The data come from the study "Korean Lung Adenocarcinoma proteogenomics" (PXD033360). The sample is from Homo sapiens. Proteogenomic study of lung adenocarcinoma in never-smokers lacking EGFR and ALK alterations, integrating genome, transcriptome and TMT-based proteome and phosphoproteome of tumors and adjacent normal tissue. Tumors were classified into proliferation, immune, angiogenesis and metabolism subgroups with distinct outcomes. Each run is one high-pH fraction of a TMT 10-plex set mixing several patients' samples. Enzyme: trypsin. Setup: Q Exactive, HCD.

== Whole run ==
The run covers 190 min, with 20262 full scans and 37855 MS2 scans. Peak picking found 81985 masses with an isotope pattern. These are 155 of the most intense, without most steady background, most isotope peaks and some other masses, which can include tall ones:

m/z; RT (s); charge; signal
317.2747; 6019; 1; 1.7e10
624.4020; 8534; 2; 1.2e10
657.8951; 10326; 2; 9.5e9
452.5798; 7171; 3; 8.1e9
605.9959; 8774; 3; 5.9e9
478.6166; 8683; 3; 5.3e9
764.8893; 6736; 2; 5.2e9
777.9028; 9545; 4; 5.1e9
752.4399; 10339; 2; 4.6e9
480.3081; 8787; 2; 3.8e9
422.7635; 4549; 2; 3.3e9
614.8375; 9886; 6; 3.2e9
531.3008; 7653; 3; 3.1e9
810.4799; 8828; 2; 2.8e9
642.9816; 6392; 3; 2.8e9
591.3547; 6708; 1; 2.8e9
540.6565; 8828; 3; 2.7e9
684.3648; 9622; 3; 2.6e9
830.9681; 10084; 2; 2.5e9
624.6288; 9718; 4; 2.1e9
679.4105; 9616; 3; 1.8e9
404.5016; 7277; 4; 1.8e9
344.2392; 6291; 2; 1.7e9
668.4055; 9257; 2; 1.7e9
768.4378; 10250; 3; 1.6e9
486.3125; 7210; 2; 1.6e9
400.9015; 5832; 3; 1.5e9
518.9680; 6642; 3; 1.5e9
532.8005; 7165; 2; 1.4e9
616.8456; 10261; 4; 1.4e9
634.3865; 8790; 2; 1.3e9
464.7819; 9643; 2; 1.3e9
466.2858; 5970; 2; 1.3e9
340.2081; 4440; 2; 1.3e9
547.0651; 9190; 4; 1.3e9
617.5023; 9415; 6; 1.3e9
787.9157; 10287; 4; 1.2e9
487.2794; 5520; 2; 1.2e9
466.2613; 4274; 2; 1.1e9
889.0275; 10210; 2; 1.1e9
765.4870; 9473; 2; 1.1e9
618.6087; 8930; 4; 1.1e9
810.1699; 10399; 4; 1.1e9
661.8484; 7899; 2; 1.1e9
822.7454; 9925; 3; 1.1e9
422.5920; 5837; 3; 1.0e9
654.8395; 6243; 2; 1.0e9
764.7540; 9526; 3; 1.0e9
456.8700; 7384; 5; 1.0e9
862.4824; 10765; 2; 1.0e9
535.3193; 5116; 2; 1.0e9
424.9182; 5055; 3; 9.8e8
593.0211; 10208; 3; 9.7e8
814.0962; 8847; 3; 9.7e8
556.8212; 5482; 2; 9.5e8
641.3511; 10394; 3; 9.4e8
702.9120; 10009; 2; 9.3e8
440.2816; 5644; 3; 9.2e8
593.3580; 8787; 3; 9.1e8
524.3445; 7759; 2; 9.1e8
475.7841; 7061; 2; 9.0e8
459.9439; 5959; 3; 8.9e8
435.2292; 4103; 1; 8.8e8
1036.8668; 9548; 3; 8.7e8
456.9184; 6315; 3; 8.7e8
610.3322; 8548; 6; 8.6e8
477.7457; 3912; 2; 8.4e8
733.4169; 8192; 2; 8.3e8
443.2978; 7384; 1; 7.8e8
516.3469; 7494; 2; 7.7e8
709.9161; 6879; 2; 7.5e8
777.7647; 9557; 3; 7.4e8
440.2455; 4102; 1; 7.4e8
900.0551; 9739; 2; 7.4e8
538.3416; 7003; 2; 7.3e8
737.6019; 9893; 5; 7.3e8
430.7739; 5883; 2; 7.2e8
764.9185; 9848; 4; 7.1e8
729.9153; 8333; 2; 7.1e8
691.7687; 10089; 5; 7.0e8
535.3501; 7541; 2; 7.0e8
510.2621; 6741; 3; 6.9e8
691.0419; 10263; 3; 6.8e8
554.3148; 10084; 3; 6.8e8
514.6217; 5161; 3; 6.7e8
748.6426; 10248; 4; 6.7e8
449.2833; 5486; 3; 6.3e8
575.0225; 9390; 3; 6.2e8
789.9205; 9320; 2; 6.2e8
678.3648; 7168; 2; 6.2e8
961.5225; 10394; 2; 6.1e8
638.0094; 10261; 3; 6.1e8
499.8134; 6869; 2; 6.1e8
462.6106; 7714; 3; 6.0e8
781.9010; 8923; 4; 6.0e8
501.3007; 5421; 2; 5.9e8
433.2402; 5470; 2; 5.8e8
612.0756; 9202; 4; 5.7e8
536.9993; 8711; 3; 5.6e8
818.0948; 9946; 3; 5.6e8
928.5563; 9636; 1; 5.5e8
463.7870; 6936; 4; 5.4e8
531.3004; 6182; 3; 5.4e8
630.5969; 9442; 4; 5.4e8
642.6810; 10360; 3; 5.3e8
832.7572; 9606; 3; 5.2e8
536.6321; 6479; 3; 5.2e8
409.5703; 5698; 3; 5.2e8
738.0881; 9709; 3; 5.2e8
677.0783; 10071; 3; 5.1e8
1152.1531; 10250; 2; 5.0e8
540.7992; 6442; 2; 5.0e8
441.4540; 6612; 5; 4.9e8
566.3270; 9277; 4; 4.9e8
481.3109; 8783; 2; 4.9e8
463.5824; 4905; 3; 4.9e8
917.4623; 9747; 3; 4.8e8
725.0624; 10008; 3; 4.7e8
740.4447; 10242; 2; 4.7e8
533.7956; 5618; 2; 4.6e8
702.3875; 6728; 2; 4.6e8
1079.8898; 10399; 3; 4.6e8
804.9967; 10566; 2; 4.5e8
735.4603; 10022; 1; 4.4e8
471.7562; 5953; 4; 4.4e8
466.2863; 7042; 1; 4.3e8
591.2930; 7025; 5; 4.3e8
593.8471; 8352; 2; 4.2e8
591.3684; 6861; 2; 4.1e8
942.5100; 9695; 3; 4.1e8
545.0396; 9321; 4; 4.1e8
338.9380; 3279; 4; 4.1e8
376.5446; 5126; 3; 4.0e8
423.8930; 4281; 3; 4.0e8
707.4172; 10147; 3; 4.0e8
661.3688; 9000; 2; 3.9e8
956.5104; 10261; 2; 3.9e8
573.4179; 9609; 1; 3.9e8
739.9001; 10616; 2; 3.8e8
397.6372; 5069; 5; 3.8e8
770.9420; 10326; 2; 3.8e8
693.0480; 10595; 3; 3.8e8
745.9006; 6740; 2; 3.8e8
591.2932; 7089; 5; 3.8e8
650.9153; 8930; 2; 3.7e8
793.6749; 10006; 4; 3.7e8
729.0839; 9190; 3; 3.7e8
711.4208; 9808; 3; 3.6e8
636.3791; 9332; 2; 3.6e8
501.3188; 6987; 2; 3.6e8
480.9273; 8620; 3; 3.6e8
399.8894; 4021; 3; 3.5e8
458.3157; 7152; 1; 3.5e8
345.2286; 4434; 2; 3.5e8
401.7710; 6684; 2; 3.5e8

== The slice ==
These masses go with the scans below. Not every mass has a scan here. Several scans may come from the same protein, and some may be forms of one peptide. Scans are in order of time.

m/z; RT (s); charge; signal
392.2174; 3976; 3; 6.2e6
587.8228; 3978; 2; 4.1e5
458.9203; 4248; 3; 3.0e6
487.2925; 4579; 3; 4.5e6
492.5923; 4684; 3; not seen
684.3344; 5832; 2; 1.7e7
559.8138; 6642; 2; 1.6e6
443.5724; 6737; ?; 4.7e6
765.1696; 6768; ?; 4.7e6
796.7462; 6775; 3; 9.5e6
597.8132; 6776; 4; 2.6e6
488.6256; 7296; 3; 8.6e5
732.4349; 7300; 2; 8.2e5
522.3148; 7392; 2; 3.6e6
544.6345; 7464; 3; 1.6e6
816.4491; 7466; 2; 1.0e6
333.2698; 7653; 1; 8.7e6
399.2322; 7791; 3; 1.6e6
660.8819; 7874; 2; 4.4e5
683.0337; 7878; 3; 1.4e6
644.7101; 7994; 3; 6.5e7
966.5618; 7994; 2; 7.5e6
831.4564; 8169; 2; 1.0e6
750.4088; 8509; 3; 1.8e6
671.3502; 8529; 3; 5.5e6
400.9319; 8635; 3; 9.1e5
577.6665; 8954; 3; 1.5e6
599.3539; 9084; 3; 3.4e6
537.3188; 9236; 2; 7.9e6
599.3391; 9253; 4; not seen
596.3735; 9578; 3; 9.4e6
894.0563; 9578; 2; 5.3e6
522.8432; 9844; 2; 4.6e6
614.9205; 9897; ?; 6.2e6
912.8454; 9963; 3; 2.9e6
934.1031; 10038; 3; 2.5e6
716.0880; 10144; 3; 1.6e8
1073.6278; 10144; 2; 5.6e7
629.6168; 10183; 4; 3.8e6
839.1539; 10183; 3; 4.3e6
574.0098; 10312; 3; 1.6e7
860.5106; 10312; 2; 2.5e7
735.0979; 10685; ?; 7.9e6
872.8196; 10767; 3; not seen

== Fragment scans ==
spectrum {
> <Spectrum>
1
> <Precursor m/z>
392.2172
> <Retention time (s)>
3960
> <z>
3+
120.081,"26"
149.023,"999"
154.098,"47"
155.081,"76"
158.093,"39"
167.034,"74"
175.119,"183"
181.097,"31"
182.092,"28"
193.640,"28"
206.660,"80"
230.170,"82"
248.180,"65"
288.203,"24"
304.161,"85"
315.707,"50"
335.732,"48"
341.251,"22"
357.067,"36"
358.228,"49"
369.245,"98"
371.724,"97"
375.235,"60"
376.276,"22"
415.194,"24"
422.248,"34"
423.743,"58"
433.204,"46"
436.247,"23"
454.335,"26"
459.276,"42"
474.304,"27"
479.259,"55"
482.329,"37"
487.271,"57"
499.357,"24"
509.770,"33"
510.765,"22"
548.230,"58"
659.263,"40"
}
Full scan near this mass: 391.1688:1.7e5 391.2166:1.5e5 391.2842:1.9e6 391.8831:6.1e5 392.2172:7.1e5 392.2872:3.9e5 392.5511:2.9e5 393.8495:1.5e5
Explained peaks: 175.119 y1 | 371.724 b4++ | 304.161 y2 | 230.170 cleaved tag | 548.230 y4 | 433.204 y3 | 659.263 y5-NH3 | 158.093 y1-NH3 | 482.329 b2-NH3 | 193.640 b1++ | 499.357 b2 | 415.194 y3-H2O | 436.247 b5++
Proposed peptide: [TMT6plex]-RLQDEER
Estimated probability: 0.99

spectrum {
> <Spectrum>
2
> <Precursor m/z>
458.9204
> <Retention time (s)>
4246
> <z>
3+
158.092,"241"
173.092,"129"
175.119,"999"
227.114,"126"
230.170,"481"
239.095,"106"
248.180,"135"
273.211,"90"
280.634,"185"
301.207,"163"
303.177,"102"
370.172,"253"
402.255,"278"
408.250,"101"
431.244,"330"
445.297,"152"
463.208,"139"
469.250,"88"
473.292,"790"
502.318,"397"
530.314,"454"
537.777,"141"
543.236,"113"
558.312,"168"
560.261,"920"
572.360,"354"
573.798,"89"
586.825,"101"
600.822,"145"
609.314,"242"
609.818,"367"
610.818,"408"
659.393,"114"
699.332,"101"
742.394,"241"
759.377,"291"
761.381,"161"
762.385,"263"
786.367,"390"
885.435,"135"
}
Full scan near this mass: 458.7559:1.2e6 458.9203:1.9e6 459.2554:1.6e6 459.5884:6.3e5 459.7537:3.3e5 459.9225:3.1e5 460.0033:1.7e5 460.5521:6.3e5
Explained peaks: 175.119 y1 | 560.261 y5 | 473.292 b3 | 230.170 cleaved tag | 786.367 y7-NH3 | 572.360 b4 | 402.255 b2 | 158.092 y1-NH3 | 280.634 y5++ | 301.207 b1 | 445.297 a3 | 600.822 b10++ | 537.777 y10++ | 463.208 y4 | 885.435 y8-NH3 | 173.092 TA internal | 659.393 b5 | 543.236 y5-NH3 | 303.177 y3 | 699.332 y6-NH3 | 408.250 b6++ | 273.211 a1
Proposed peptide: [TMT6plex]-ATAVSRPC[Carbamidomethyl]AGR
Estimated probability: 0.99

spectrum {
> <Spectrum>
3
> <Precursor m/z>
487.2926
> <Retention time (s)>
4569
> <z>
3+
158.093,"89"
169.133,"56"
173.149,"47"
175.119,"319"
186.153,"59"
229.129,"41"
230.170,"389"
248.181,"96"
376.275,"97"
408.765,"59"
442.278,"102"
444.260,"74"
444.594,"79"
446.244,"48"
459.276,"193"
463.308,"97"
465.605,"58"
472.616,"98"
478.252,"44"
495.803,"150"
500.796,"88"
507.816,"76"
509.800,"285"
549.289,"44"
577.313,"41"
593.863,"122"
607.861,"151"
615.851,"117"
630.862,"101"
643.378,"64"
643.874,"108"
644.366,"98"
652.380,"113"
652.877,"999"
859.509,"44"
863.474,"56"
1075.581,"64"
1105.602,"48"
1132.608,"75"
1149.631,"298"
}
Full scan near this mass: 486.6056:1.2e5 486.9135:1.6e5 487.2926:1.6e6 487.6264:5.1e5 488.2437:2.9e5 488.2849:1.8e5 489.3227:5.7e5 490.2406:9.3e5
Explained peaks: 230.170 cleaved tag | 175.119 y1 | 509.800 b6++ | 459.276 b5++ | 607.861 b8++ | 442.278 y4 | 158.093 y1-NH3 | 500.796 b6-H2O++ | 507.816 y8++ | 643.378 b9++ | 446.244 b2 | 229.129 y2-NH3
Proposed peptide: [TMT6plex]-SEGGK[TMT6plex]TPVAR
Estimated probability: 0.99

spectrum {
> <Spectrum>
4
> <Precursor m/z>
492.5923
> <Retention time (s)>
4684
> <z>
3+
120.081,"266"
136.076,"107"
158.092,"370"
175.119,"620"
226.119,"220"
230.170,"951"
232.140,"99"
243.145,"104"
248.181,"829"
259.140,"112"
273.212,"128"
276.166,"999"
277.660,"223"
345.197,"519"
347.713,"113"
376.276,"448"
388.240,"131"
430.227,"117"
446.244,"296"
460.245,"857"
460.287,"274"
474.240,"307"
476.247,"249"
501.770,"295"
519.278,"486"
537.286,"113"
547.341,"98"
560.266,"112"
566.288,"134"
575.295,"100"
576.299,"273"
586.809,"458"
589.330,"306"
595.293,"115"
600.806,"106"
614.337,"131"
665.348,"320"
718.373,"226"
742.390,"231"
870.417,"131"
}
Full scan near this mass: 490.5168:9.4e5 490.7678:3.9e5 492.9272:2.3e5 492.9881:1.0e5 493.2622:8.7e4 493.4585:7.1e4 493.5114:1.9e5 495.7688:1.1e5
Explained peaks: 276.166 y2 | 230.170 cleaved tag | 175.119 y1 | 345.197 b1 | 158.092 y1-NH3 | 474.240 b2 | 589.330 y5 | 446.244 a2 | 501.770 y8++ | 476.247 y4 | 718.373 y6 | 566.288 y9++ | 870.417 b5-NH3 | 259.140 y2-NH3 | 600.806 b8++
Proposed peptide: [TMT6plex]-DEQREIAETR
Estimated probability: 0.99

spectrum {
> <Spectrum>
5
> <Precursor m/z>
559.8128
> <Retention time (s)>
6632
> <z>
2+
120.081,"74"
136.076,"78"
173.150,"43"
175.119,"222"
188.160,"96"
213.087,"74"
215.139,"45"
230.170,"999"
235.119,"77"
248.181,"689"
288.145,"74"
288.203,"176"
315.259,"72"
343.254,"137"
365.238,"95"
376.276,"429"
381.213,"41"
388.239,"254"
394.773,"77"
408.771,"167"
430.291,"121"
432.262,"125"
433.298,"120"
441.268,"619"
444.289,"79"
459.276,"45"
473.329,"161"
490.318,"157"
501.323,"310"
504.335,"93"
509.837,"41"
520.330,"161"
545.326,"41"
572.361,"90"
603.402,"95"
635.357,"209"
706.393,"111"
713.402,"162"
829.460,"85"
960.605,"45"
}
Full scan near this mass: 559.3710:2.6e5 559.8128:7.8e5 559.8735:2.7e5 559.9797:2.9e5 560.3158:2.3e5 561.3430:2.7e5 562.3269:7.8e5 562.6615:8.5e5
Explained peaks: -
Proposed peptide: no confident match

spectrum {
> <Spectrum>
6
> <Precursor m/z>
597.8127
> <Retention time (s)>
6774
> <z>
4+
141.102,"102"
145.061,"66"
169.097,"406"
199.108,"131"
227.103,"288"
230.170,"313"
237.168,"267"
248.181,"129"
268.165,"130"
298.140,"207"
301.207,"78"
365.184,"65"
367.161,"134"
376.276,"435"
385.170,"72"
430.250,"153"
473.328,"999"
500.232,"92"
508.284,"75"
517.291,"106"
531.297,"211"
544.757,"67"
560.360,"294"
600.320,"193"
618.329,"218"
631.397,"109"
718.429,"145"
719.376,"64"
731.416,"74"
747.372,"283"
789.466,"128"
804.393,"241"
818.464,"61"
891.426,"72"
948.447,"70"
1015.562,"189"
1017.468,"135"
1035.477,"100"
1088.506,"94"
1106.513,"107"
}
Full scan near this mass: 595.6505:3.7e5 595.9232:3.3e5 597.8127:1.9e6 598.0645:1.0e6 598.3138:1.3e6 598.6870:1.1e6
Explained peaks: 473.328 y2 | 376.276 y1 | 169.097 AP internal | 230.170 cleaved tag | 560.360 y3 | 227.103 PE internal | 747.372 b5 | 237.168 y2++ | 804.393 b6 | 618.329 b4 | 531.297 b3 | 298.140 PEA internal | 600.320 b4-H2O | 1015.562 y8 | 430.250 b2 | 718.429 y5 | 1017.468 b9-H2O | 199.108 PE-CO internal | 268.165 PAV internal | 789.466 y6 | 631.397 y4 | 1106.513 b10 | 141.102 AP-CO internal | 1035.477 b9 | 1088.506 b10-H2O | 301.207 b1 | 508.284 y8++ | 891.426 b7 | 385.170 PEAS internal | 948.447 b8 | 145.061 GS internal | 719.376 a5
Proposed peptide: [TMT6plex]-AETSEGSGSAPAVPEASASPK[TMT6plex]
Estimated probability: 0.99

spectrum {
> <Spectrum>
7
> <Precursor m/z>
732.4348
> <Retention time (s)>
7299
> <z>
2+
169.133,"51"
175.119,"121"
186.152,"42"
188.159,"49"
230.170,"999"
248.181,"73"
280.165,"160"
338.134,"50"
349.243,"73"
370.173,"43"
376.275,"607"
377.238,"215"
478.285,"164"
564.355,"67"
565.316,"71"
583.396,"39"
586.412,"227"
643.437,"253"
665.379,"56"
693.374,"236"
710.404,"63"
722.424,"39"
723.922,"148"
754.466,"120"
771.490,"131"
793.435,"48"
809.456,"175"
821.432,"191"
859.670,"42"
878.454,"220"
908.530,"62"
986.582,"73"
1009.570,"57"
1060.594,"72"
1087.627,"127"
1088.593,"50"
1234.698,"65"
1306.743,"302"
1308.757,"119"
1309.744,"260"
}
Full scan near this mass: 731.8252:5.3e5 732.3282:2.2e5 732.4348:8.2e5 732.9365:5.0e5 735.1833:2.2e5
Explained peaks: 230.170 cleaved tag | 376.275 y1 | 643.437 y4 | 693.374 b4 | 586.412 y3 | 878.454 b6 | 377.238 b1 | 821.432 b5 | 478.285 b2 | 723.922 prec-NH3++ | 771.490 y5 | 1087.627 y8 | 754.466 y5-NH3 | 986.582 y7 | 349.243 a1 | 1060.594 a8 | 565.316 b3 | 665.379 a4 | 1088.593 b8 | 793.435 a5
Proposed peptide: [TMT6plex]-FTSQQGPIK[TMT6plex]
Estimated probability: 0.99

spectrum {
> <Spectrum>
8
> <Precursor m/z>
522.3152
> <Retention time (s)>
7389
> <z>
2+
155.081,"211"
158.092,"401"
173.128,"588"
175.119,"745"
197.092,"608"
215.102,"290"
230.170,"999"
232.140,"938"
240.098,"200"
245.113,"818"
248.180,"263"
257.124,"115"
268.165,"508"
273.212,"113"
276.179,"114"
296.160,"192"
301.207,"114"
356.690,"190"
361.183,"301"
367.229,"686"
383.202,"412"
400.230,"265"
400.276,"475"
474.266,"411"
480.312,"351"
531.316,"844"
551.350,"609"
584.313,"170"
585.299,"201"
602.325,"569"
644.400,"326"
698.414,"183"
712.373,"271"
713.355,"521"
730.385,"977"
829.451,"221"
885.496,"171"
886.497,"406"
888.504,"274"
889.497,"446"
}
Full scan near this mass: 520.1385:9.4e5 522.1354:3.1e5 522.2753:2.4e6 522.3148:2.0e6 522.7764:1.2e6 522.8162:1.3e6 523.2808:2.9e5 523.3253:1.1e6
Explained peaks: 230.170 cleaved tag | 531.316 b3 | 175.119 y1 | 268.165 LPG internal | 400.276 b2 | 383.202 y4-NH3 | 158.092 y1-NH3 | 644.400 b4 | 400.230 y4 | 301.207 b1 | 273.212 a1
Proposed peptide: [TMT6plex]-AVMLPGAR
Estimated probability: 0.99

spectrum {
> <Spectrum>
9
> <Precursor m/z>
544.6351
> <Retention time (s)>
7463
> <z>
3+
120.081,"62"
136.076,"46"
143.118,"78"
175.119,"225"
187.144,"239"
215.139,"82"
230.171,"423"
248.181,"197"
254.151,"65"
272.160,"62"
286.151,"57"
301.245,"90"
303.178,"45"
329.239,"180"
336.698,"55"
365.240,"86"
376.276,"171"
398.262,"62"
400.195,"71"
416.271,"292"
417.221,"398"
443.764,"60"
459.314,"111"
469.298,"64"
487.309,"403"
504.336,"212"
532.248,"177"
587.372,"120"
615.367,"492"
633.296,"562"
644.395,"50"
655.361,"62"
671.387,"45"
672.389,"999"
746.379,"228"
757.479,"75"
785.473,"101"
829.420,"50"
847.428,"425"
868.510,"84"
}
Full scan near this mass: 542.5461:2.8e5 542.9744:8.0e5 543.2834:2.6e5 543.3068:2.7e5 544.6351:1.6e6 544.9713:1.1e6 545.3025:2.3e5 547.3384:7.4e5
Explained peaks: 672.389 b5 | 633.296 y5 | 615.367 b4 | 847.428 y7 | 230.171 cleaved tag | 487.309 b3 | 417.221 y3 | 416.271 b2 | 187.144 IT-CO internal | 746.379 y6 | 175.119 y1 | 329.239 b1 | 532.248 y4 | 587.372 a4 | 459.314 a3 | 785.473 b6 | 301.245 a1 | 868.510 b7-H2O | 215.139 IT internal | 757.479 a6 | 400.195 y3-NH3 | 254.151 GIT-H2O internal | 469.298 b3-H2O | 272.160 GIT internal | 398.262 b2-H2O | 655.361 b5-NH3 | 286.151 y2-NH3 | 644.395 a5 | 829.420 y7-H2O | 303.178 y2
Proposed peptide: [TMT6plex]-VSAQGITLTDNQR
Estimated probability: 0.99

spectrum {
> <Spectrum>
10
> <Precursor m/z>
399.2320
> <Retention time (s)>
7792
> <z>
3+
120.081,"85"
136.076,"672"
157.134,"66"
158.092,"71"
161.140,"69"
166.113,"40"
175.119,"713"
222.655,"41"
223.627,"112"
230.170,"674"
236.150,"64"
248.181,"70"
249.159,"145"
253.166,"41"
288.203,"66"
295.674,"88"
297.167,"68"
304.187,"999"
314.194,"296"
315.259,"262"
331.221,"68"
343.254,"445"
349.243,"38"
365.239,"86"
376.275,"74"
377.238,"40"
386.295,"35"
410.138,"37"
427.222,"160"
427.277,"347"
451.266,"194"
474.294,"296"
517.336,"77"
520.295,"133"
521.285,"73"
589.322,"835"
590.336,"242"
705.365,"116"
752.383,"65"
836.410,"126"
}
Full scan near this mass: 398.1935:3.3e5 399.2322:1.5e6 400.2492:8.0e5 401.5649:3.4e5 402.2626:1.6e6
Explained peaks: 304.187 y4++ | 589.322 b3 | 175.119 y1 | 230.170 cleaved tag | 136.076 imm(Y) | 343.254 b1 | 427.277 y3-NH3 | 314.194 y2-NH3 | 474.294 b2 | 315.259 a1 | 590.336 y4-NH3 | 427.222 y6++ | 836.410 y6-NH3 | 705.365 y5-NH3 | 295.674 y4-NH3++ | 158.092 y1-NH3 | 331.221 y2 | 752.383 b4 | 222.655 y3++ | 166.113 y2++ | 410.138 MDY internal
Proposed peptide: [TMT6plex]-IMDYIRR
Estimated probability: 0.99

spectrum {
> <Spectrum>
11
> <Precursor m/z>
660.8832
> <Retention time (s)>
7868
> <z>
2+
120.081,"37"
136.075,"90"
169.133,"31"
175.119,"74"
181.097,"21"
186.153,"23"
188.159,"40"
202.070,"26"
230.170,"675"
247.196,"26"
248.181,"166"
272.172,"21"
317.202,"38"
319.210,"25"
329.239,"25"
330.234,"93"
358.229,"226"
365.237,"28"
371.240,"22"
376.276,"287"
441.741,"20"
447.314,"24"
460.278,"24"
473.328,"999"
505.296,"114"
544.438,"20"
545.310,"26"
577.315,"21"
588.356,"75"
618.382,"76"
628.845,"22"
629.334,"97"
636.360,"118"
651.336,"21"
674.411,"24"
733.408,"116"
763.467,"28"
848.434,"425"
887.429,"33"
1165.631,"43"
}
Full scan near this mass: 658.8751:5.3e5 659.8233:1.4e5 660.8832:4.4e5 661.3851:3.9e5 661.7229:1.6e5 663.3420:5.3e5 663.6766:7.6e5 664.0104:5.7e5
Explained peaks: 473.328 y2 | 230.170 cleaved tag | 848.434 b5 | 376.276 y1 | 358.229 b1 | 733.408 b4 | 505.296 b2 | 330.234 a1 | 618.382 b3 | 588.356 y3 | 120.081 imm(F)
Proposed peptide: [TMT6plex]-QFLDDPK[TMT6plex]
Estimated probability: 0.99

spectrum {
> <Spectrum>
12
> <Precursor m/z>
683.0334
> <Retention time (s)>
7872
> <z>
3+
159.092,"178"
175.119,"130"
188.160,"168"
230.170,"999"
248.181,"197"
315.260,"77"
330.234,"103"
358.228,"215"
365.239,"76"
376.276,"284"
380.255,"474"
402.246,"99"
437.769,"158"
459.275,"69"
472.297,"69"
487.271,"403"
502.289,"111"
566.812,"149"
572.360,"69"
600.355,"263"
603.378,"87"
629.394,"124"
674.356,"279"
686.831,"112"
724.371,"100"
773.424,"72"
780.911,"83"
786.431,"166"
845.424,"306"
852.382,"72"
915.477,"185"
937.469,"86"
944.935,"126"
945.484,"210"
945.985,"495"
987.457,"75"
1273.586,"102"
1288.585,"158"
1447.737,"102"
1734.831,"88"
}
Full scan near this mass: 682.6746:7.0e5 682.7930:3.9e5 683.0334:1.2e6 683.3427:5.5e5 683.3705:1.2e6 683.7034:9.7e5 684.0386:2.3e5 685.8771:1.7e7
Explained peaks: 230.170 cleaved tag | 380.255 y4++ | 487.271 b2 | 376.276 y1 | 600.355 b3 | 358.228 b1 | 915.477 b5 | 159.092 imm(W) | 786.431 b4 | 437.769 y5++ | 1288.585 b8 | 566.812 y7++ | 629.394 y3-NH3 | 502.289 y6++ | 330.234 a1 | 1447.737 y9 | 724.371 y9++ | 780.911 y10++ | 459.275 a2 | 572.360 a3
Proposed peptide: [TMT6plex]-QEIWEEEDLNRK[TMT6plex]
Estimated probability: 0.99

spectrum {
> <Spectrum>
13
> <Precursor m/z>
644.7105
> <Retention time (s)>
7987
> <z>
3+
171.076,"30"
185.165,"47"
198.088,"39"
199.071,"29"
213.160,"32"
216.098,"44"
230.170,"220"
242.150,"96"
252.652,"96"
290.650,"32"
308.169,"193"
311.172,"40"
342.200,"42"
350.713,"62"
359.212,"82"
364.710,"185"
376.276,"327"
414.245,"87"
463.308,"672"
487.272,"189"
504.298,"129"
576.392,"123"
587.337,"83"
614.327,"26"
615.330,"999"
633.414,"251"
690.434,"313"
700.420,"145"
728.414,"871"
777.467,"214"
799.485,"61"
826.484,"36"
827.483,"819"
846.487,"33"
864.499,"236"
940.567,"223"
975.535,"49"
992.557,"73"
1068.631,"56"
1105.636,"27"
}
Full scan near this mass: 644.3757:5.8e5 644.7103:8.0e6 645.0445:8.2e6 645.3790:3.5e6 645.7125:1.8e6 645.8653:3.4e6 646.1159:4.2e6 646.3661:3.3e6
Explained peaks: 615.330 b3 | 728.414 b4 | 827.483 b5 | 463.308 y2 | 376.276 y1 | 690.434 y5 | 633.414 y4 | 864.499 y7 | 940.567 b6 | 230.170 cleaved tag | 777.467 y6 | 487.272 b2 | 700.420 a4 | 576.392 y3 | 242.150 QI internal | 587.337 a3 | 359.212 b1 | 992.557 y8 | 799.485 a5 | 1068.631 b7 | 975.535 y8-NH3 | 185.165 IV-CO internal | 216.098 QS internal | 198.088 QS-H2O internal | 846.487 y7-H2O | 213.160 IV internal | 1105.636 y9
Proposed peptide: [TMT6plex]-EQQIVIQSSGGLSK[TMT6plex]
Estimated probability: 0.99

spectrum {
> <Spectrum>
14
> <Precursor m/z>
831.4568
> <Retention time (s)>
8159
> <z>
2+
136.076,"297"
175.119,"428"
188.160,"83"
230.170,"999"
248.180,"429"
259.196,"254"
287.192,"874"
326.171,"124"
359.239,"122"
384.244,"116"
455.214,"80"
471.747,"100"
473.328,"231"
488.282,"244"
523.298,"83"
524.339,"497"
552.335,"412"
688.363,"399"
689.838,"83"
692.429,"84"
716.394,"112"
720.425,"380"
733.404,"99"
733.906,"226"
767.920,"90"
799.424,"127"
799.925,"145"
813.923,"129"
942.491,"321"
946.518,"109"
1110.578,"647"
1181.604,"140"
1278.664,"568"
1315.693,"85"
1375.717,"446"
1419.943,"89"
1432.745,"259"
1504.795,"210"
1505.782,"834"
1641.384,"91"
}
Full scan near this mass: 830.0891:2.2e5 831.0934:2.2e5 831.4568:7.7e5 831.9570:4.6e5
Explained peaks: 230.170 cleaved tag | 287.192 b1 | 1110.578 y10 | 1278.664 y12 | 524.339 a4 | 1375.717 y13 | 175.119 y1 | 552.335 b4 | 688.363 y13++ | 720.425 b6 | 942.491 y8 | 259.196 a1 | 488.282 y4 | 1181.604 y11 | 326.171 PEV internal | 359.239 y3 | 384.244 b2 | 716.394 y6 | 946.518 b8 | 471.747 y8++ | 692.429 a6 | 455.214 PEVE internal
Proposed peptide: [TMT6plex]-GPPAPAPEVEELAR
Estimated probability: 0.99

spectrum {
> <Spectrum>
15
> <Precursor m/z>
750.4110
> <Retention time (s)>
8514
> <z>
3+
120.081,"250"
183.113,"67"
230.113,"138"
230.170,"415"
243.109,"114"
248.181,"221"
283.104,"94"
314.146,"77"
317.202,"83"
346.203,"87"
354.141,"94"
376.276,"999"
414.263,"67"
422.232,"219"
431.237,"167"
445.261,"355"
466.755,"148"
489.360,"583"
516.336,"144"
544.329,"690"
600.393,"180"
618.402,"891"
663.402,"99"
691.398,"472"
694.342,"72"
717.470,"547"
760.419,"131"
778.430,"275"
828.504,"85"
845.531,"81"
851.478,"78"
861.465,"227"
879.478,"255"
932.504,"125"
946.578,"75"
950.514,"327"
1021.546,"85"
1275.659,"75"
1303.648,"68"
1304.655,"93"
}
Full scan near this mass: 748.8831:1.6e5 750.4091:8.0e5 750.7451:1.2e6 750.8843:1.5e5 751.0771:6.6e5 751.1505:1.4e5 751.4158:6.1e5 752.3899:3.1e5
Explained peaks: -
Proposed peptide: unidentified

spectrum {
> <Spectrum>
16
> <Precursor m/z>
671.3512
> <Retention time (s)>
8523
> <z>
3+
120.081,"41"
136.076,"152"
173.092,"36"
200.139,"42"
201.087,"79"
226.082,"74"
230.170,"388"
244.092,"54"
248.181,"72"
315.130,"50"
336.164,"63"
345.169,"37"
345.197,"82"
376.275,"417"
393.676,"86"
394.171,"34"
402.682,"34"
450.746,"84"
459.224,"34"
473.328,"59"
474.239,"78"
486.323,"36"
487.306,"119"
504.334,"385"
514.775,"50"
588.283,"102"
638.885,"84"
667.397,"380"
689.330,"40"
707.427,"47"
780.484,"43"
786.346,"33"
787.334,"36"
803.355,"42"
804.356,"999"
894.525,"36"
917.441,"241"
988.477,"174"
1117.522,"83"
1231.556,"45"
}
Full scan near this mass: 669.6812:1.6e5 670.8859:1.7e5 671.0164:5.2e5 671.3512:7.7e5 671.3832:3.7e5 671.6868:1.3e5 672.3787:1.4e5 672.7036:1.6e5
Explained peaks: 804.356 b5 | 376.275 y1 | 230.170 cleaved tag | 504.334 y2 | 667.397 y3 | 917.441 b6 | 988.477 b7 | 136.076 imm(Y) | 487.306 y2-NH3 | 588.283 b3 | 1117.522 b8 | 345.197 b1 | 201.087 AE internal | 474.239 b2 | 226.082 EN-H2O internal | 244.092 EN internal | 315.130 AEN internal | 1231.556 b9 | 780.484 y4 | 689.330 b4 | 894.525 y5 | 486.323 y2-H2O | 787.334 b5-NH3 | 173.092 AE-CO internal | 786.346 b5-H2O
Proposed peptide: [TMT6plex]-DENTDIAENLYQK[TMT6plex] selected as M+1
Estimated probability: 0.99

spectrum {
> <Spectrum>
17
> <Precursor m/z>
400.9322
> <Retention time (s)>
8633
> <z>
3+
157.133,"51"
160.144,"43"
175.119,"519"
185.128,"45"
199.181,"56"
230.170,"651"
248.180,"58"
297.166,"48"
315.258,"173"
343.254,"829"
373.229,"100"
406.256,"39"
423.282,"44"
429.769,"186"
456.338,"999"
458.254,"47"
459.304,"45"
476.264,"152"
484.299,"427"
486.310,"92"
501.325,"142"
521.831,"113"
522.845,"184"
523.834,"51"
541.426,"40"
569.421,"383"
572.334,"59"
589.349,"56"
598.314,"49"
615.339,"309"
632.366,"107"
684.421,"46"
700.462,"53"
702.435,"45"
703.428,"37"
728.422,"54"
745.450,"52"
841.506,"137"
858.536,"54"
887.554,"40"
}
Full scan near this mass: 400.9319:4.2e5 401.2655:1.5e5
Explained peaks: 456.338 b2 | 343.254 b1 | 230.170 cleaved tag | 175.119 y1 | 484.299 y4-NH3 | 569.421 b3 | 615.339 y5-NH3 | 429.769 y7++ | 315.258 a1 | 501.325 y4 | 841.506 y7-NH3 | 632.366 y5 | 373.229 y6++ | 858.536 y7 | 728.422 y6-NH3 | 700.462 b4 | 745.450 y6 | 458.254 MGLR internal | 541.426 a3
Proposed peptide: [TMT6plex]-ILLMGLRR
Estimated probability: 0.99

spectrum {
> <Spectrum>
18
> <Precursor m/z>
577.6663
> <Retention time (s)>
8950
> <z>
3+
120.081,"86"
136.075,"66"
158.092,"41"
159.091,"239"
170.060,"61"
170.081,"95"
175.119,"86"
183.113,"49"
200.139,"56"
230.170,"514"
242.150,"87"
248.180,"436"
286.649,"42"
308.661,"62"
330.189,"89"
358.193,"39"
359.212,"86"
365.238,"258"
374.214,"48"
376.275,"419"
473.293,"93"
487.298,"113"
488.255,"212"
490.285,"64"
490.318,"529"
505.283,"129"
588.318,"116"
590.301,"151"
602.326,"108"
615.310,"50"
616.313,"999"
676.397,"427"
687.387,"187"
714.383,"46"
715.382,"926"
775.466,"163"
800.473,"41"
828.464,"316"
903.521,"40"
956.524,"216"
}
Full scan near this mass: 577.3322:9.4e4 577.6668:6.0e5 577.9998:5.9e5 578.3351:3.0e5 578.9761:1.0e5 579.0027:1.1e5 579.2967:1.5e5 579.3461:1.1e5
Explained peaks: 616.313 b3 | 715.382 b4 | 490.318 y2 | 230.170 cleaved tag | 676.397 y3 | 376.275 y1 | 828.464 b5 | 159.091 imm(W) | 956.524 b6 | 488.255 b2 | 687.387 a4 | 775.466 y4 | 588.318 a3 | 473.293 y2-NH3 | 330.189 y3-NH3++ | 242.150 IQ internal | 359.212 b1 | 800.473 a5 | 903.521 y5
Proposed peptide: [TMT6plex]-EEQVIQVWNK[TMT6plex]
Estimated probability: 0.99

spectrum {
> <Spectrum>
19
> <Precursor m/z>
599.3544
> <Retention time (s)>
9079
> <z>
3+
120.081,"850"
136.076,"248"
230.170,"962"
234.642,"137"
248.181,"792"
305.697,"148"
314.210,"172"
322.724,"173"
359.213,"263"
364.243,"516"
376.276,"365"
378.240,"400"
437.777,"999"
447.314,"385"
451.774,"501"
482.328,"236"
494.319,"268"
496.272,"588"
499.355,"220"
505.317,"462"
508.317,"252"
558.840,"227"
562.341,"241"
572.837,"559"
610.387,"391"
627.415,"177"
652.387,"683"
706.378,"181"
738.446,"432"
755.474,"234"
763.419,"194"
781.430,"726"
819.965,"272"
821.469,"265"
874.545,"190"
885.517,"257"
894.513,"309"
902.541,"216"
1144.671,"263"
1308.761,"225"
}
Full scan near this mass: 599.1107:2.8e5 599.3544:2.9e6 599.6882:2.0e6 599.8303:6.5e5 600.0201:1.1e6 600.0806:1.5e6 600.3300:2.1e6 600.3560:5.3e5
Explained peaks: 230.170 cleaved tag | 120.081 imm(F) | 781.430 y4 | 652.387 y3 | 572.837 b7++ | 451.774 b5++ | 505.317 y2 | 738.446 b4-NH3 | 378.240 b4++ | 610.387 b3-NH3 | 894.513 y5 | 1144.671 b7 | 885.517 b5-NH3 | 508.317 b6++ | 482.328 b2-NH3 | 755.474 b4 | 499.355 b2 | 902.541 b5 | 763.419 y4-H2O | 874.545 a5 | 627.415 b3 | 314.210 b3++ | 305.697 b3-NH3++
Proposed peptide: [TMT6plex]-RLQQFLEFK[TMT6plex]E
Estimated probability: 0.99

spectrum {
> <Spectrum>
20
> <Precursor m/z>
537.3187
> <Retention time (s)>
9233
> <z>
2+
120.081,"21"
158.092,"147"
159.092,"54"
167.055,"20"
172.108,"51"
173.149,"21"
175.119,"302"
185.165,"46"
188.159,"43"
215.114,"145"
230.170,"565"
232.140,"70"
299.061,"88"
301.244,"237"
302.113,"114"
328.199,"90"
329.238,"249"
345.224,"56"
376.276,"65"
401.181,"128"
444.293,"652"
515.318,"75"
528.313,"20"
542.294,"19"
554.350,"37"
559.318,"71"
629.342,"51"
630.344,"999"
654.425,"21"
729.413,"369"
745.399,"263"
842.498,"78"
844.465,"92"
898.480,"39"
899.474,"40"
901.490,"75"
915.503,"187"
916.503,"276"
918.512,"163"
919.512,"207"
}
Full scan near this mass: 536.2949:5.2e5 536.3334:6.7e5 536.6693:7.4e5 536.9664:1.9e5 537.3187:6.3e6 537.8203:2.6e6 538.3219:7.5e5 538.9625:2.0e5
Explained peaks: 630.344 b3 | 444.293 y4 | 230.170 cleaved tag | 729.413 b4 | 175.119 y1 | 745.399 y6 | 329.238 b1 | 301.244 a1 | 158.092 y1-NH3 | 215.114 y2-NH3 | 401.181 WDV internal | 302.113 WD internal | 328.199 y3-NH3 | 842.498 b5 | 515.318 b2 | 559.318 y5 | 232.140 y2 | 345.224 y3 | 159.092 imm(W) | 528.313 prec-H2O++ | 542.294 y5-NH3
Proposed peptide: [TMT6plex]-VWDVIGR
Estimated probability: 0.99

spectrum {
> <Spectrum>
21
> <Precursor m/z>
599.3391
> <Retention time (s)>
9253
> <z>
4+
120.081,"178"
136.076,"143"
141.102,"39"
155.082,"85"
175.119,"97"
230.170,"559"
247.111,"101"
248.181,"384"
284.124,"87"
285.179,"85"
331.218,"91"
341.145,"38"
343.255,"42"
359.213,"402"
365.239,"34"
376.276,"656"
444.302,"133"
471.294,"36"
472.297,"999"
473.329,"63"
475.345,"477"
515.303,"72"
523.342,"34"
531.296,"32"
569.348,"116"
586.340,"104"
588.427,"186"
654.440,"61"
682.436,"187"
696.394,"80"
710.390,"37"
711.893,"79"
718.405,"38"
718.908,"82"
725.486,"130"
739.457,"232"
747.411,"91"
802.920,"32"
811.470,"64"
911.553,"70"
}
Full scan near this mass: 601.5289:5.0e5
Explained peaks: 472.297 b2 | 376.276 y1 | 230.170 cleaved tag | 475.345 y2 | 359.213 b1 | 739.457 b5 | 682.436 b4 | 588.427 y3 | 444.302 a2 | 725.486 y4 | 569.348 b3 | 331.218 a1 | 284.124 PAD internal | 155.082 GP internal | 911.553 y6 | 654.440 a4 | 341.145 GPAD internal
Proposed peptide: [TMT6plex]-ELPLGPADAM[Oxidation]ELADHLVK[TMT6plex] selected as M+1
Estimated probability: 0.80
Not ruled out: [TMT6plex]-ELPLGP[Oxidation]ADAMELADHLVK[TMT6plex] selected as M+1 0.10
These differ only in where the modification sits.

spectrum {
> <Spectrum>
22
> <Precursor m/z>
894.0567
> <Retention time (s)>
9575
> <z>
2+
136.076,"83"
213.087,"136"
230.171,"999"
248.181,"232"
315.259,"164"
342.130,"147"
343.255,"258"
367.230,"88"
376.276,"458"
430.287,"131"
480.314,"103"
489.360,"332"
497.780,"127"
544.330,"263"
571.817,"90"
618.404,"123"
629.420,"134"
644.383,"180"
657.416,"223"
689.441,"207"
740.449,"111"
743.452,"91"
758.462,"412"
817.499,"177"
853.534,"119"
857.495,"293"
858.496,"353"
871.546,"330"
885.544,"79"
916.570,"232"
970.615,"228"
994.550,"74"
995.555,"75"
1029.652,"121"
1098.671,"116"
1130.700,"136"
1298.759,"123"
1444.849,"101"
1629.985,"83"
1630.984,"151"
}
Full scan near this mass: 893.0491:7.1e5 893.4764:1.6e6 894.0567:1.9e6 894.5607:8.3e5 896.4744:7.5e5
Explained peaks: 230.171 cleaved tag | 376.276 y1 | 758.462 b5 | 489.360 y2 | 871.546 b6 | 544.330 b3 | 343.255 b1 | 916.570 y6 | 970.615 b7 | 657.416 b4 | 689.441 y4 | 817.499 y5 | 315.259 a1 | 1130.700 y8 | 629.420 a4 | 430.287 b2 | 1298.759 b10 | 618.404 y3 | 1029.652 y7 | 853.534 b6-H2O | 1098.671 b8 | 740.449 b5-H2O | 1444.849 y11 | 885.544 prec-NH3++
Proposed peptide: [TMT6plex]-ISNLTIVQAEIK[TMT6plex]
Estimated probability: 0.99

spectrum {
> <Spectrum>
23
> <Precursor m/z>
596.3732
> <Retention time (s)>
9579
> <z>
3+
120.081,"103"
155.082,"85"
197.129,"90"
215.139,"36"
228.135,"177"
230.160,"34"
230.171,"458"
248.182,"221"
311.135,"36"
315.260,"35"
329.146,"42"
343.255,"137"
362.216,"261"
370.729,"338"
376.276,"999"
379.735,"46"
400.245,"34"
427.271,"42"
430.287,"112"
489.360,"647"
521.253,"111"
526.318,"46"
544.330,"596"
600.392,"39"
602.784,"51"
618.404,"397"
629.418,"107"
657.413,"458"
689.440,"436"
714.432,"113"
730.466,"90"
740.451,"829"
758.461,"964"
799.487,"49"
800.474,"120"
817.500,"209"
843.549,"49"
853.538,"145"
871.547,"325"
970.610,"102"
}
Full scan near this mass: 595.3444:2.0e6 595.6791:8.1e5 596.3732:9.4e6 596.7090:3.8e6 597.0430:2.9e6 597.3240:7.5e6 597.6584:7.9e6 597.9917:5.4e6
The same neutral mass as scan 22, at another charge and at about the same time. Shared peaks include scan 22's b5, b6, b7, y1, y2, y3, y4 and y5.
Explained peaks: 376.276 y1 | 758.461 b5 | 740.451 b5-H2O | 489.360 y2 | 544.330 b3 | 230.171 cleaved tag | 657.413 b4 | 689.440 y4 | 618.404 y3 | 871.547 b6 | 817.500 y5 | 228.135 NL internal | 853.538 b6-H2O | 343.255 b1 | 800.474 y5-NH3 | 430.287 b2 | 629.418 a4 | 970.610 b7 | 197.129 LT-H2O internal | 730.466 a5 | 843.549 a6 | 799.487 y5-H2O | 526.318 b3-H2O | 329.146 QAE internal | 600.392 y3-H2O | 311.135 QAE-H2O internal | 215.139 LT internal | 315.260 a1 | 400.245 y5-H2O++
Proposed peptide: [TMT6plex]-ISNLTIVQAEIK[TMT6plex]
Estimated probability: 0.99

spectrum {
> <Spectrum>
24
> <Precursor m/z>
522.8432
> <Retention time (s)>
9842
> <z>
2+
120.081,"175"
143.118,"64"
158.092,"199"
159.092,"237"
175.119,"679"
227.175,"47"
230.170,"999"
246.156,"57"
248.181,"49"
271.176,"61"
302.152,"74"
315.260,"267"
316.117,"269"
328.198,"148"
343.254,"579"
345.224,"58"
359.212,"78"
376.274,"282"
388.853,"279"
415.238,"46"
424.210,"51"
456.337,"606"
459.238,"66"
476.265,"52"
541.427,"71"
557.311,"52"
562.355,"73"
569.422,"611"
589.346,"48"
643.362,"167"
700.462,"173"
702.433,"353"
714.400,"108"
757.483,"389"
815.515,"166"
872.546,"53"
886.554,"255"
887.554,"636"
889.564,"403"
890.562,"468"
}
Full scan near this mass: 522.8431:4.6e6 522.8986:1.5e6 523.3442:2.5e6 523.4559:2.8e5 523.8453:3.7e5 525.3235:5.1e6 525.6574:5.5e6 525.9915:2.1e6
Against scan 17, the neutral mass is about 156.10 Da lighter. Recurring here: that scan's b1, b2, b3, b4 and y1. Moved by the same mass: scan 17's y4 to 345.224 (y3 here), y5 to 476.265 (y4 here), y6 to 589.346 (y5 here), y7 to 702.433 (y6 here).
Explained peaks: 230.170 cleaved tag | 175.119 y1 | 569.422 b3 | 456.337 b2 | 343.254 b1 | 757.483 b5 | 702.433 y6 | 315.260 a1 | 158.092 y1-NH3 | 700.462 b4 | 328.198 y3-NH3 | 302.152 LMG internal | 541.427 a3 | 459.238 y4-NH3 | 271.176 y2-NH3 | 345.224 y3 | 476.265 y4 | 589.346 y5 | 227.175 LL internal | 415.238 LLMG internal
Proposed peptide: [TMT6plex]-ILLMGLR
Estimated probability: 0.99

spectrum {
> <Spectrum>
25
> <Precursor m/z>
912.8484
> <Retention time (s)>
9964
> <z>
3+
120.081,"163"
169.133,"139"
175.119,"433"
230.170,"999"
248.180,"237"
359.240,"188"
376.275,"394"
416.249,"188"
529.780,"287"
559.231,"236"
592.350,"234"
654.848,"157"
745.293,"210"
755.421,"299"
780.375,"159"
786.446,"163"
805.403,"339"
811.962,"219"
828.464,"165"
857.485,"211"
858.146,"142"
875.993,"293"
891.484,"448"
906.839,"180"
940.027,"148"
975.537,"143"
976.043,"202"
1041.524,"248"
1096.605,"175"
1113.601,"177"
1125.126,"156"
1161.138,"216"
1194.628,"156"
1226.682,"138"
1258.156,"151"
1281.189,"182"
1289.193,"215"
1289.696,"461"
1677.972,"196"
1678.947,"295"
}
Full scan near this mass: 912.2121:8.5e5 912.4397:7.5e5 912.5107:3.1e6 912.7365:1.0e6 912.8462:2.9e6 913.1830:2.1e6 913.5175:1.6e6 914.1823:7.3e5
Explained peaks: 230.170 cleaved tag | 175.119 y1 | 805.403 b5 | 755.421 b12++ | 875.993 b14++ | 529.780 b7++ | 1041.524 b7-NH3 | 811.962 b13++ | 857.485 y8 | 976.043 b16++ isotope | 1677.972 y16 | 359.240 y3 | 416.249 b1 | 906.839 prec-NH3+++ | 1113.601 y10 | 1096.605 y21++ | 786.446 y7 | 654.848 b10-NH3++ | 940.027 b15++ | 975.537 b16++ | 1226.682 y11
Proposed peptide: [TMT6plex]-WQSSSPRPVALALQQALGQELAR selected as M+1
Estimated probability: 0.99

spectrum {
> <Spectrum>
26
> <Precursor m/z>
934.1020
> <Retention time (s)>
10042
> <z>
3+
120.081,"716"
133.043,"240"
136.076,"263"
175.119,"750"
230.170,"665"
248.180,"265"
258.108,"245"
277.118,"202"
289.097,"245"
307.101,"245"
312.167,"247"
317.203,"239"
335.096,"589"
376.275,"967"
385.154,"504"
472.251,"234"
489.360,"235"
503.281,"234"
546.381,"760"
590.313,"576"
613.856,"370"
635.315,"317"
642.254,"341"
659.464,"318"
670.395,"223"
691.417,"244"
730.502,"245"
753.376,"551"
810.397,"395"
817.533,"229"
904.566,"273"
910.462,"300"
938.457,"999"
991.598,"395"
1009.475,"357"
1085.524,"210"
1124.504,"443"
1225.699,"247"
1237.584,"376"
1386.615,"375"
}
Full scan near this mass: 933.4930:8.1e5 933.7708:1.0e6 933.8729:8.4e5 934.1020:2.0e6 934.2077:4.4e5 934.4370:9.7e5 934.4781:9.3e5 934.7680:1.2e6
Explained peaks: 938.457 b6 | 175.119 y1 | 120.081 imm(F) | 230.170 cleaved tag | 590.313 b3 | 753.376 b4 | 1124.504 y9-CH4SO | 810.397 b5 | 1237.584 y10-CH4SO | 1386.615 b10 | 1009.475 y8-CH4SO | 635.315 y5-CH4SO | 910.462 a6 | 136.076 imm(Y) | 133.043 imm(C(cam)) | 317.203 b1 | 503.281 b2 | 472.251 y4-CH4SO | 1085.524 b7
Proposed peptide: [TMT6plex]-SWSYGQFEDGILDTC[Carbamidomethyl]LYVM[Oxidation]DR
Estimated probability: 0.90

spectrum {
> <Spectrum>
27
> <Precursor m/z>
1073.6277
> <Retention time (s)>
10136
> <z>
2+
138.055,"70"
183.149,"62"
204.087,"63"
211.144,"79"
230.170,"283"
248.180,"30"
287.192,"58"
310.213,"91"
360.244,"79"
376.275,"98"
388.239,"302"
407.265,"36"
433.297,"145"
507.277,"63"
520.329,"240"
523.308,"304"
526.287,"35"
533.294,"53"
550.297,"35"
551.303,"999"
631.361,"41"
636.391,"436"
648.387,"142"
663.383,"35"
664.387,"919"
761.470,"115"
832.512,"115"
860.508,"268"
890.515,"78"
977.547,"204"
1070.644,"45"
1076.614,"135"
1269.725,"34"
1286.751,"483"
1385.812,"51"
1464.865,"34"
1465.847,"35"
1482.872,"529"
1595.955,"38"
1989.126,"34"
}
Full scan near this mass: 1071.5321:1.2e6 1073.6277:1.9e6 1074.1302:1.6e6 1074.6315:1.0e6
Explained peaks: 551.303 b3 | 664.387 b4 | 1482.872 y12 | 1286.751 y10 | 636.391 a4 | 523.308 a3 | 388.239 b2 | 230.170 cleaved tag | 860.508 b6 | 520.329 y3 | 977.547 y7 | 433.297 y2 | 648.387 y4 | 1076.614 y8 | 761.470 y5 | 832.512 a6 | 376.275 y1 | 310.213 IPV internal | 360.244 a2 | 211.144 IP internal | 890.515 y6 | 183.149 IP-CO internal | 287.192 b1 | 533.294 b3-H2O | 1070.644 b8 | 631.361 y4-NH3 | 1595.955 y13 | 407.265 IPVP internal | 526.287 PIVSE internal | 1465.847 y12-NH3 | 1464.865 y12-H2O | 1269.725 y10-NH3
Proposed peptide: [TMT6plex]-GTYIPVPIVSELQSGK[TMT6plex]
Estimated probability: 0.99

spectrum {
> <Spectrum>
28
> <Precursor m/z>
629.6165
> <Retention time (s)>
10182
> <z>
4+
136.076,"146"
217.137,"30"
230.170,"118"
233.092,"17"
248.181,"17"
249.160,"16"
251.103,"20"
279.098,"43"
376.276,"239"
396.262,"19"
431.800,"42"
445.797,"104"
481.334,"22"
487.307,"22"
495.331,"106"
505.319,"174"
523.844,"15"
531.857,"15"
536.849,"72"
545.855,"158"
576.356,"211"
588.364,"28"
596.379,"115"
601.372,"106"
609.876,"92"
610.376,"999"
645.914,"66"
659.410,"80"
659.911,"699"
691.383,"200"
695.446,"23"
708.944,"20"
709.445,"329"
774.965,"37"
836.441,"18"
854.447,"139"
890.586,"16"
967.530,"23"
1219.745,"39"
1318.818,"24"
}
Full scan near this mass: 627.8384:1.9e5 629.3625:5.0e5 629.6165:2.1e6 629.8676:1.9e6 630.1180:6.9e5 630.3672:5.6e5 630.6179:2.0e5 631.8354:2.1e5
Explained peaks: 610.376 b7++ | 659.911 b8++ | 709.445 b9++ | 376.276 y1 | 576.356 y3 | 691.383 y4 | 505.319 y2 | 545.855 b6++ | 136.076 imm(Y) | 854.447 y5 | 230.170 cleaved tag | 495.331 b5++ | 601.372 b7-H2O++ | 445.797 b4++ | 536.849 b6-H2O++ | 279.098 YD internal | 1219.745 b7 | 774.965 b10++ | 1318.818 b8 | 967.530 y6 | 487.307 y2-H2O | 251.103 YD-CO internal | 396.262 b3++ | 836.441 y5-H2O | 890.586 b4
Proposed peptide: [TMT6plex]-K[TMT6plex]FGVVTEVVMIYDAEK[TMT6plex]
Estimated probability: 0.99

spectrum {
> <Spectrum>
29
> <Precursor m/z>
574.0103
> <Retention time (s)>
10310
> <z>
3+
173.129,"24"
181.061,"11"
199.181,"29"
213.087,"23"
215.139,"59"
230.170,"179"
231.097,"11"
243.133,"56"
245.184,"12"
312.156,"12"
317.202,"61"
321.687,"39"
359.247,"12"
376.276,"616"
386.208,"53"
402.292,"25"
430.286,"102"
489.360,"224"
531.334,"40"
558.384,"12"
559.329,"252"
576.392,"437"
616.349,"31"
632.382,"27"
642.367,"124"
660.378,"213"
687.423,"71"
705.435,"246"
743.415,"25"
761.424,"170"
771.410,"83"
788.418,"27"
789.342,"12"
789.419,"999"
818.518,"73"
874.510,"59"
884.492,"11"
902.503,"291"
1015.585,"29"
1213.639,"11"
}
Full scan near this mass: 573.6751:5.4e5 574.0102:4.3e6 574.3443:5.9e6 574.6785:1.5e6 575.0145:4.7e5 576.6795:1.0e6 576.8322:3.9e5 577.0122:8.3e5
Explained peaks: 789.419 b5 | 376.276 y1 | 576.392 y3 | 902.503 b6 | 559.329 b3 | 705.435 y4 | 489.360 y2 | 660.378 b4 | 230.170 cleaved tag | 761.424 a5 | 642.367 b4-H2O | 430.286 b2 | 771.410 b5-H2O | 818.518 y5 | 687.423 y4-H2O | 317.202 b1 | 215.139 LE-CO internal | 874.510 a6 | 243.133 LE internal | 531.334 a3 | 1015.585 b7 | 632.382 a4 | 402.292 a2 | 213.087 ET-H2O internal | 558.384 y3-H2O | 359.247 y1-NH3 | 245.184 y2++ | 231.097 ET internal | 884.492 b6-H2O
Proposed peptide: [TMT6plex]-SLETEILESLK[TMT6plex]
Estimated probability: 0.99

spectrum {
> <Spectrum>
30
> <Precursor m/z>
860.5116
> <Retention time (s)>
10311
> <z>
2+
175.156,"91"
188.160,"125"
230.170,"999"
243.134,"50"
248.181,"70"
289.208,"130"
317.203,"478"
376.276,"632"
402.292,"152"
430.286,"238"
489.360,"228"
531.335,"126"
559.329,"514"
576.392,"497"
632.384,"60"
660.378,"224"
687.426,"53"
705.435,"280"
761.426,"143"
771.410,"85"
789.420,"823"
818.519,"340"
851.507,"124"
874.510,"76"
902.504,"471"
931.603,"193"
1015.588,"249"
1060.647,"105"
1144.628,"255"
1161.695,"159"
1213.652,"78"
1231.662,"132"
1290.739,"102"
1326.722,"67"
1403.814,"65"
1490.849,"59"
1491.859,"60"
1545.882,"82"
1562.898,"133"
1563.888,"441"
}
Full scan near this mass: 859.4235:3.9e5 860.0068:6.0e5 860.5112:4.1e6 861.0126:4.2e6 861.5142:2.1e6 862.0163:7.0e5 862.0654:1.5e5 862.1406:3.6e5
The same neutral mass as scan 29, at another charge and at about the same time. Shared peaks include scan 29's b5, b6, b7, y1, y2, y3, y4 and y5.
Explained peaks: 230.170 cleaved tag | 789.420 b5 | 376.276 y1 | 559.329 b3 | 576.392 y3 | 317.203 b1 | 902.504 b6 | 818.519 y5 | 705.435 y4 | 1144.628 b8 | 1015.588 b7 | 430.286 b2 | 489.360 y2 | 660.378 b4 | 931.603 y6 | 1161.695 y8 | 402.292 a2 | 761.426 a5 | 1231.662 b9 | 289.208 a1 | 531.335 a3 | 851.507 prec-H2O++ | 1060.647 y7 | 1290.739 y9 | 771.410 b5-H2O | 1213.652 b9-H2O | 874.510 a6 | 1403.814 y10 | 632.384 a4 | 687.426 y4-H2O | 243.134 LE internal
Proposed peptide: [TMT6plex]-SLETEILESLK[TMT6plex]
Estimated probability: 0.99

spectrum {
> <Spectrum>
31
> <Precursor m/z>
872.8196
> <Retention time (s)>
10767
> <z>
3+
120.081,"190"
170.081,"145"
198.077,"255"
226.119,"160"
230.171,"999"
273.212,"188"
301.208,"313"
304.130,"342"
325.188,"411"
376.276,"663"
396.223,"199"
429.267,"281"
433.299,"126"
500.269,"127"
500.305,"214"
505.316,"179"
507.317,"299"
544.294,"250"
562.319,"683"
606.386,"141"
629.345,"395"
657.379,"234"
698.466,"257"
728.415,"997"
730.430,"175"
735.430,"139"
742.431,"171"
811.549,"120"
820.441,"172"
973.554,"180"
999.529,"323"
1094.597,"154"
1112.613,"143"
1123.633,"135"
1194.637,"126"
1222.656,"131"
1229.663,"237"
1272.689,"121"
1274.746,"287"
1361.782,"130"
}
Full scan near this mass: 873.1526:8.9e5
Explained peaks: 230.171 cleaved tag | 376.276 y1 | 629.345 b4 | 999.529 b7 | 301.208 b1 | 429.267 b2 | 544.294 y6-H2O++ | 500.305 b3 | 273.212 a1 | 505.316 y2 | 820.441 y4 | 742.431 b5 | 1094.597 b8-H2O | 1112.613 b8 | 1272.689 y8-NH3
Proposed peptide: [TMT6plex]-AQAELQELLTIAERWEEK[TMT6plex] selected as M+1
Estimated probability: 0.99

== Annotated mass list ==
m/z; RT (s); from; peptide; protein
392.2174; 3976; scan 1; [TMT6plex]-RLQDEER; PRRC2C (or a close relative)
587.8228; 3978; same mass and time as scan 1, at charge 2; [TMT6plex]-RLQDEER; PRRC2C (or a close relative)
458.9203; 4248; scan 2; [TMT6plex]-ATAVSRPC[Carbamidomethyl]AGR; NDC1
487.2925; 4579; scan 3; [TMT6plex]-SEGGK[TMT6plex]TPVAR; IKBIP
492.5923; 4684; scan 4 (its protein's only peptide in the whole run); [TMT6plex]-DEQREIAETR; METTL14 (rests on one peptide)
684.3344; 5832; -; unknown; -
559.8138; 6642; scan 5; unknown; -
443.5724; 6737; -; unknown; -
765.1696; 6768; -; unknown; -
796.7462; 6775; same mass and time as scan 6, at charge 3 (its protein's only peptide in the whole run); [TMT6plex]-AETSEGSGSAPAVPEASASPK[TMT6plex]; MECP2 (rests on one peptide)
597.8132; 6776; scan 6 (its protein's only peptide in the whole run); [TMT6plex]-AETSEGSGSAPAVPEASASPK[TMT6plex]; MECP2 (rests on one peptide)
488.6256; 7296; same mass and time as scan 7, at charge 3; [TMT6plex]-FTSQQGPIK[TMT6plex]; CTTNBP2NL
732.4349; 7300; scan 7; [TMT6plex]-FTSQQGPIK[TMT6plex]; CTTNBP2NL
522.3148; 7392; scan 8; [TMT6plex]-AVMLPGAR; XRN2
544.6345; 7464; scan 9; [TMT6plex]-VSAQGITLTDNQR; TNS1 (or a close relative)
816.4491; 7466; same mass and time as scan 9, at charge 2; [TMT6plex]-VSAQGITLTDNQR; TNS1 (or a close relative)
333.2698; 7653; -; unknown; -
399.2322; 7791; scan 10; [TMT6plex]-IMDYIRR; XRN2
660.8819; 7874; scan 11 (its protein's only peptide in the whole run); [TMT6plex]-QFLDDPK[TMT6plex]; AIF1 (rests on one peptide)
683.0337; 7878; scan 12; [TMT6plex]-QEIWEEEDLNRK[TMT6plex]; NES
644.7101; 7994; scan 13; [TMT6plex]-EQQIVIQSSGGLSK[TMT6plex]; HSPA9
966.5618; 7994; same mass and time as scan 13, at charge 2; [TMT6plex]-EQQIVIQSSGGLSK[TMT6plex]; HSPA9
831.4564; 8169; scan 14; [TMT6plex]-GPPAPAPEVEELAR; NES
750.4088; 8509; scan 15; unknown; -
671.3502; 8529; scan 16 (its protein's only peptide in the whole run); [TMT6plex]-DENTDIAENLYQK[TMT6plex] selected as M+1; C1GALT1 (rests on one peptide)
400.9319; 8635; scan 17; [TMT6plex]-ILLMGLRR; RRAGC (or a close relative)
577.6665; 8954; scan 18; [TMT6plex]-EEQVIQVWNK[TMT6plex]; PRRC2C
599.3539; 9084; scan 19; [TMT6plex]-RLQQFLEFK[TMT6plex]E; NDC1
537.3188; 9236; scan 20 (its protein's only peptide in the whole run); [TMT6plex]-VWDVIGR; CCS (rests on one peptide)
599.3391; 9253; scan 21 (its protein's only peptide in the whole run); [TMT6plex]-ELPLGPADAM[Oxidation]ELADHLVK[TMT6plex] selected as M+1 (site uncertain); INTS1 (rests on one peptide)
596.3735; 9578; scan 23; [TMT6plex]-ISNLTIVQAEIK[TMT6plex]; IKBIP
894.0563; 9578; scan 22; [TMT6plex]-ISNLTIVQAEIK[TMT6plex]; IKBIP
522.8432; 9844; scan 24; [TMT6plex]-ILLMGLR; RRAGC (or a close relative)
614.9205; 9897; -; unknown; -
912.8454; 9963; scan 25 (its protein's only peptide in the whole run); [TMT6plex]-WQSSSPRPVALALQQALGQELAR selected as M+1; INTS1 (rests on one peptide)
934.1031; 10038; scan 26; [TMT6plex]-SWSYGQFEDGILDTC[Carbamidomethyl]LYVM[Oxidation]DR; F13A1
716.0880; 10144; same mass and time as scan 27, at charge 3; [TMT6plex]-GTYIPVPIVSELQSGK[TMT6plex]; F13A1
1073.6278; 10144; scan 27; [TMT6plex]-GTYIPVPIVSELQSGK[TMT6plex]; F13A1
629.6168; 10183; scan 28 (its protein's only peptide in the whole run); [TMT6plex]-K[TMT6plex]FGVVTEVVMIYDAEK[TMT6plex]; DAZAP1 (rests on one peptide)
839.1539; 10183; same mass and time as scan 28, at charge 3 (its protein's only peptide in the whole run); [TMT6plex]-K[TMT6plex]FGVVTEVVMIYDAEK[TMT6plex]; DAZAP1 (rests on one peptide)
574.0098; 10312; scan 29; [TMT6plex]-SLETEILESLK[TMT6plex]; NES
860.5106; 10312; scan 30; [TMT6plex]-SLETEILESLK[TMT6plex]; NES
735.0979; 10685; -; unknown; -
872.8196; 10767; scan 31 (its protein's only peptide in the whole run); [TMT6plex]-AQAELQELLTIAERWEEK[TMT6plex] selected as M+1; KDM5C (rests on one peptide)

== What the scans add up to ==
- Scans 1 and 18: 2 peptides of Protein PRRC2C (PRRC2C, Q9Y520). These scans cover residues 1692-1698 and 1702-1711 of its 2896 residues. 1 of the peptides could also come from a close relative.
- Scans 2 and 19: 2 peptides of Nucleoporin NDC1 (NDC1, Q9BTX1). These scans cover residues 2-12 and 665-674 of its 674 residues.
- Scans 3, 22 and 23: 2 peptides of Inhibitor of nuclear factor kappa-B kinase-interacting protein (IKBIP, Q70UQ0). These scans cover residues 24-33 and 326-337 of its 350 residues.
- Scans 8 and 10: 2 peptides of 5'-3' exoribonuclease 2 (XRN2, Q9H0D6). These scans cover residues 208-214 and 768-775 of its 950 residues.
- Scans 12, 14, 29 and 30: 3 peptides of Nestin (NES, P48681). These scans cover residues 167-180, 521-532 and 820-830 of its 1621 residues.
- Scans 17 and 24: 2 peptides of Ras-related GTP-binding protein C (RRAGC, Q9HB90). These scans cover residues 64-71 of its 399 residues. Each could also come from a close relative.
- Scans 21 and 25: 2 peptides of Integrator complex subunit 1 (INTS1, Q8N201). These scans cover residues 664-681 and 1368-1390 of its 2190 residues.
- Scans 26 and 27: 2 peptides of Coagulation factor XIII A chain (F13A1, P00488). These scans cover residues 115-130 and 225-245 of its 732 residues.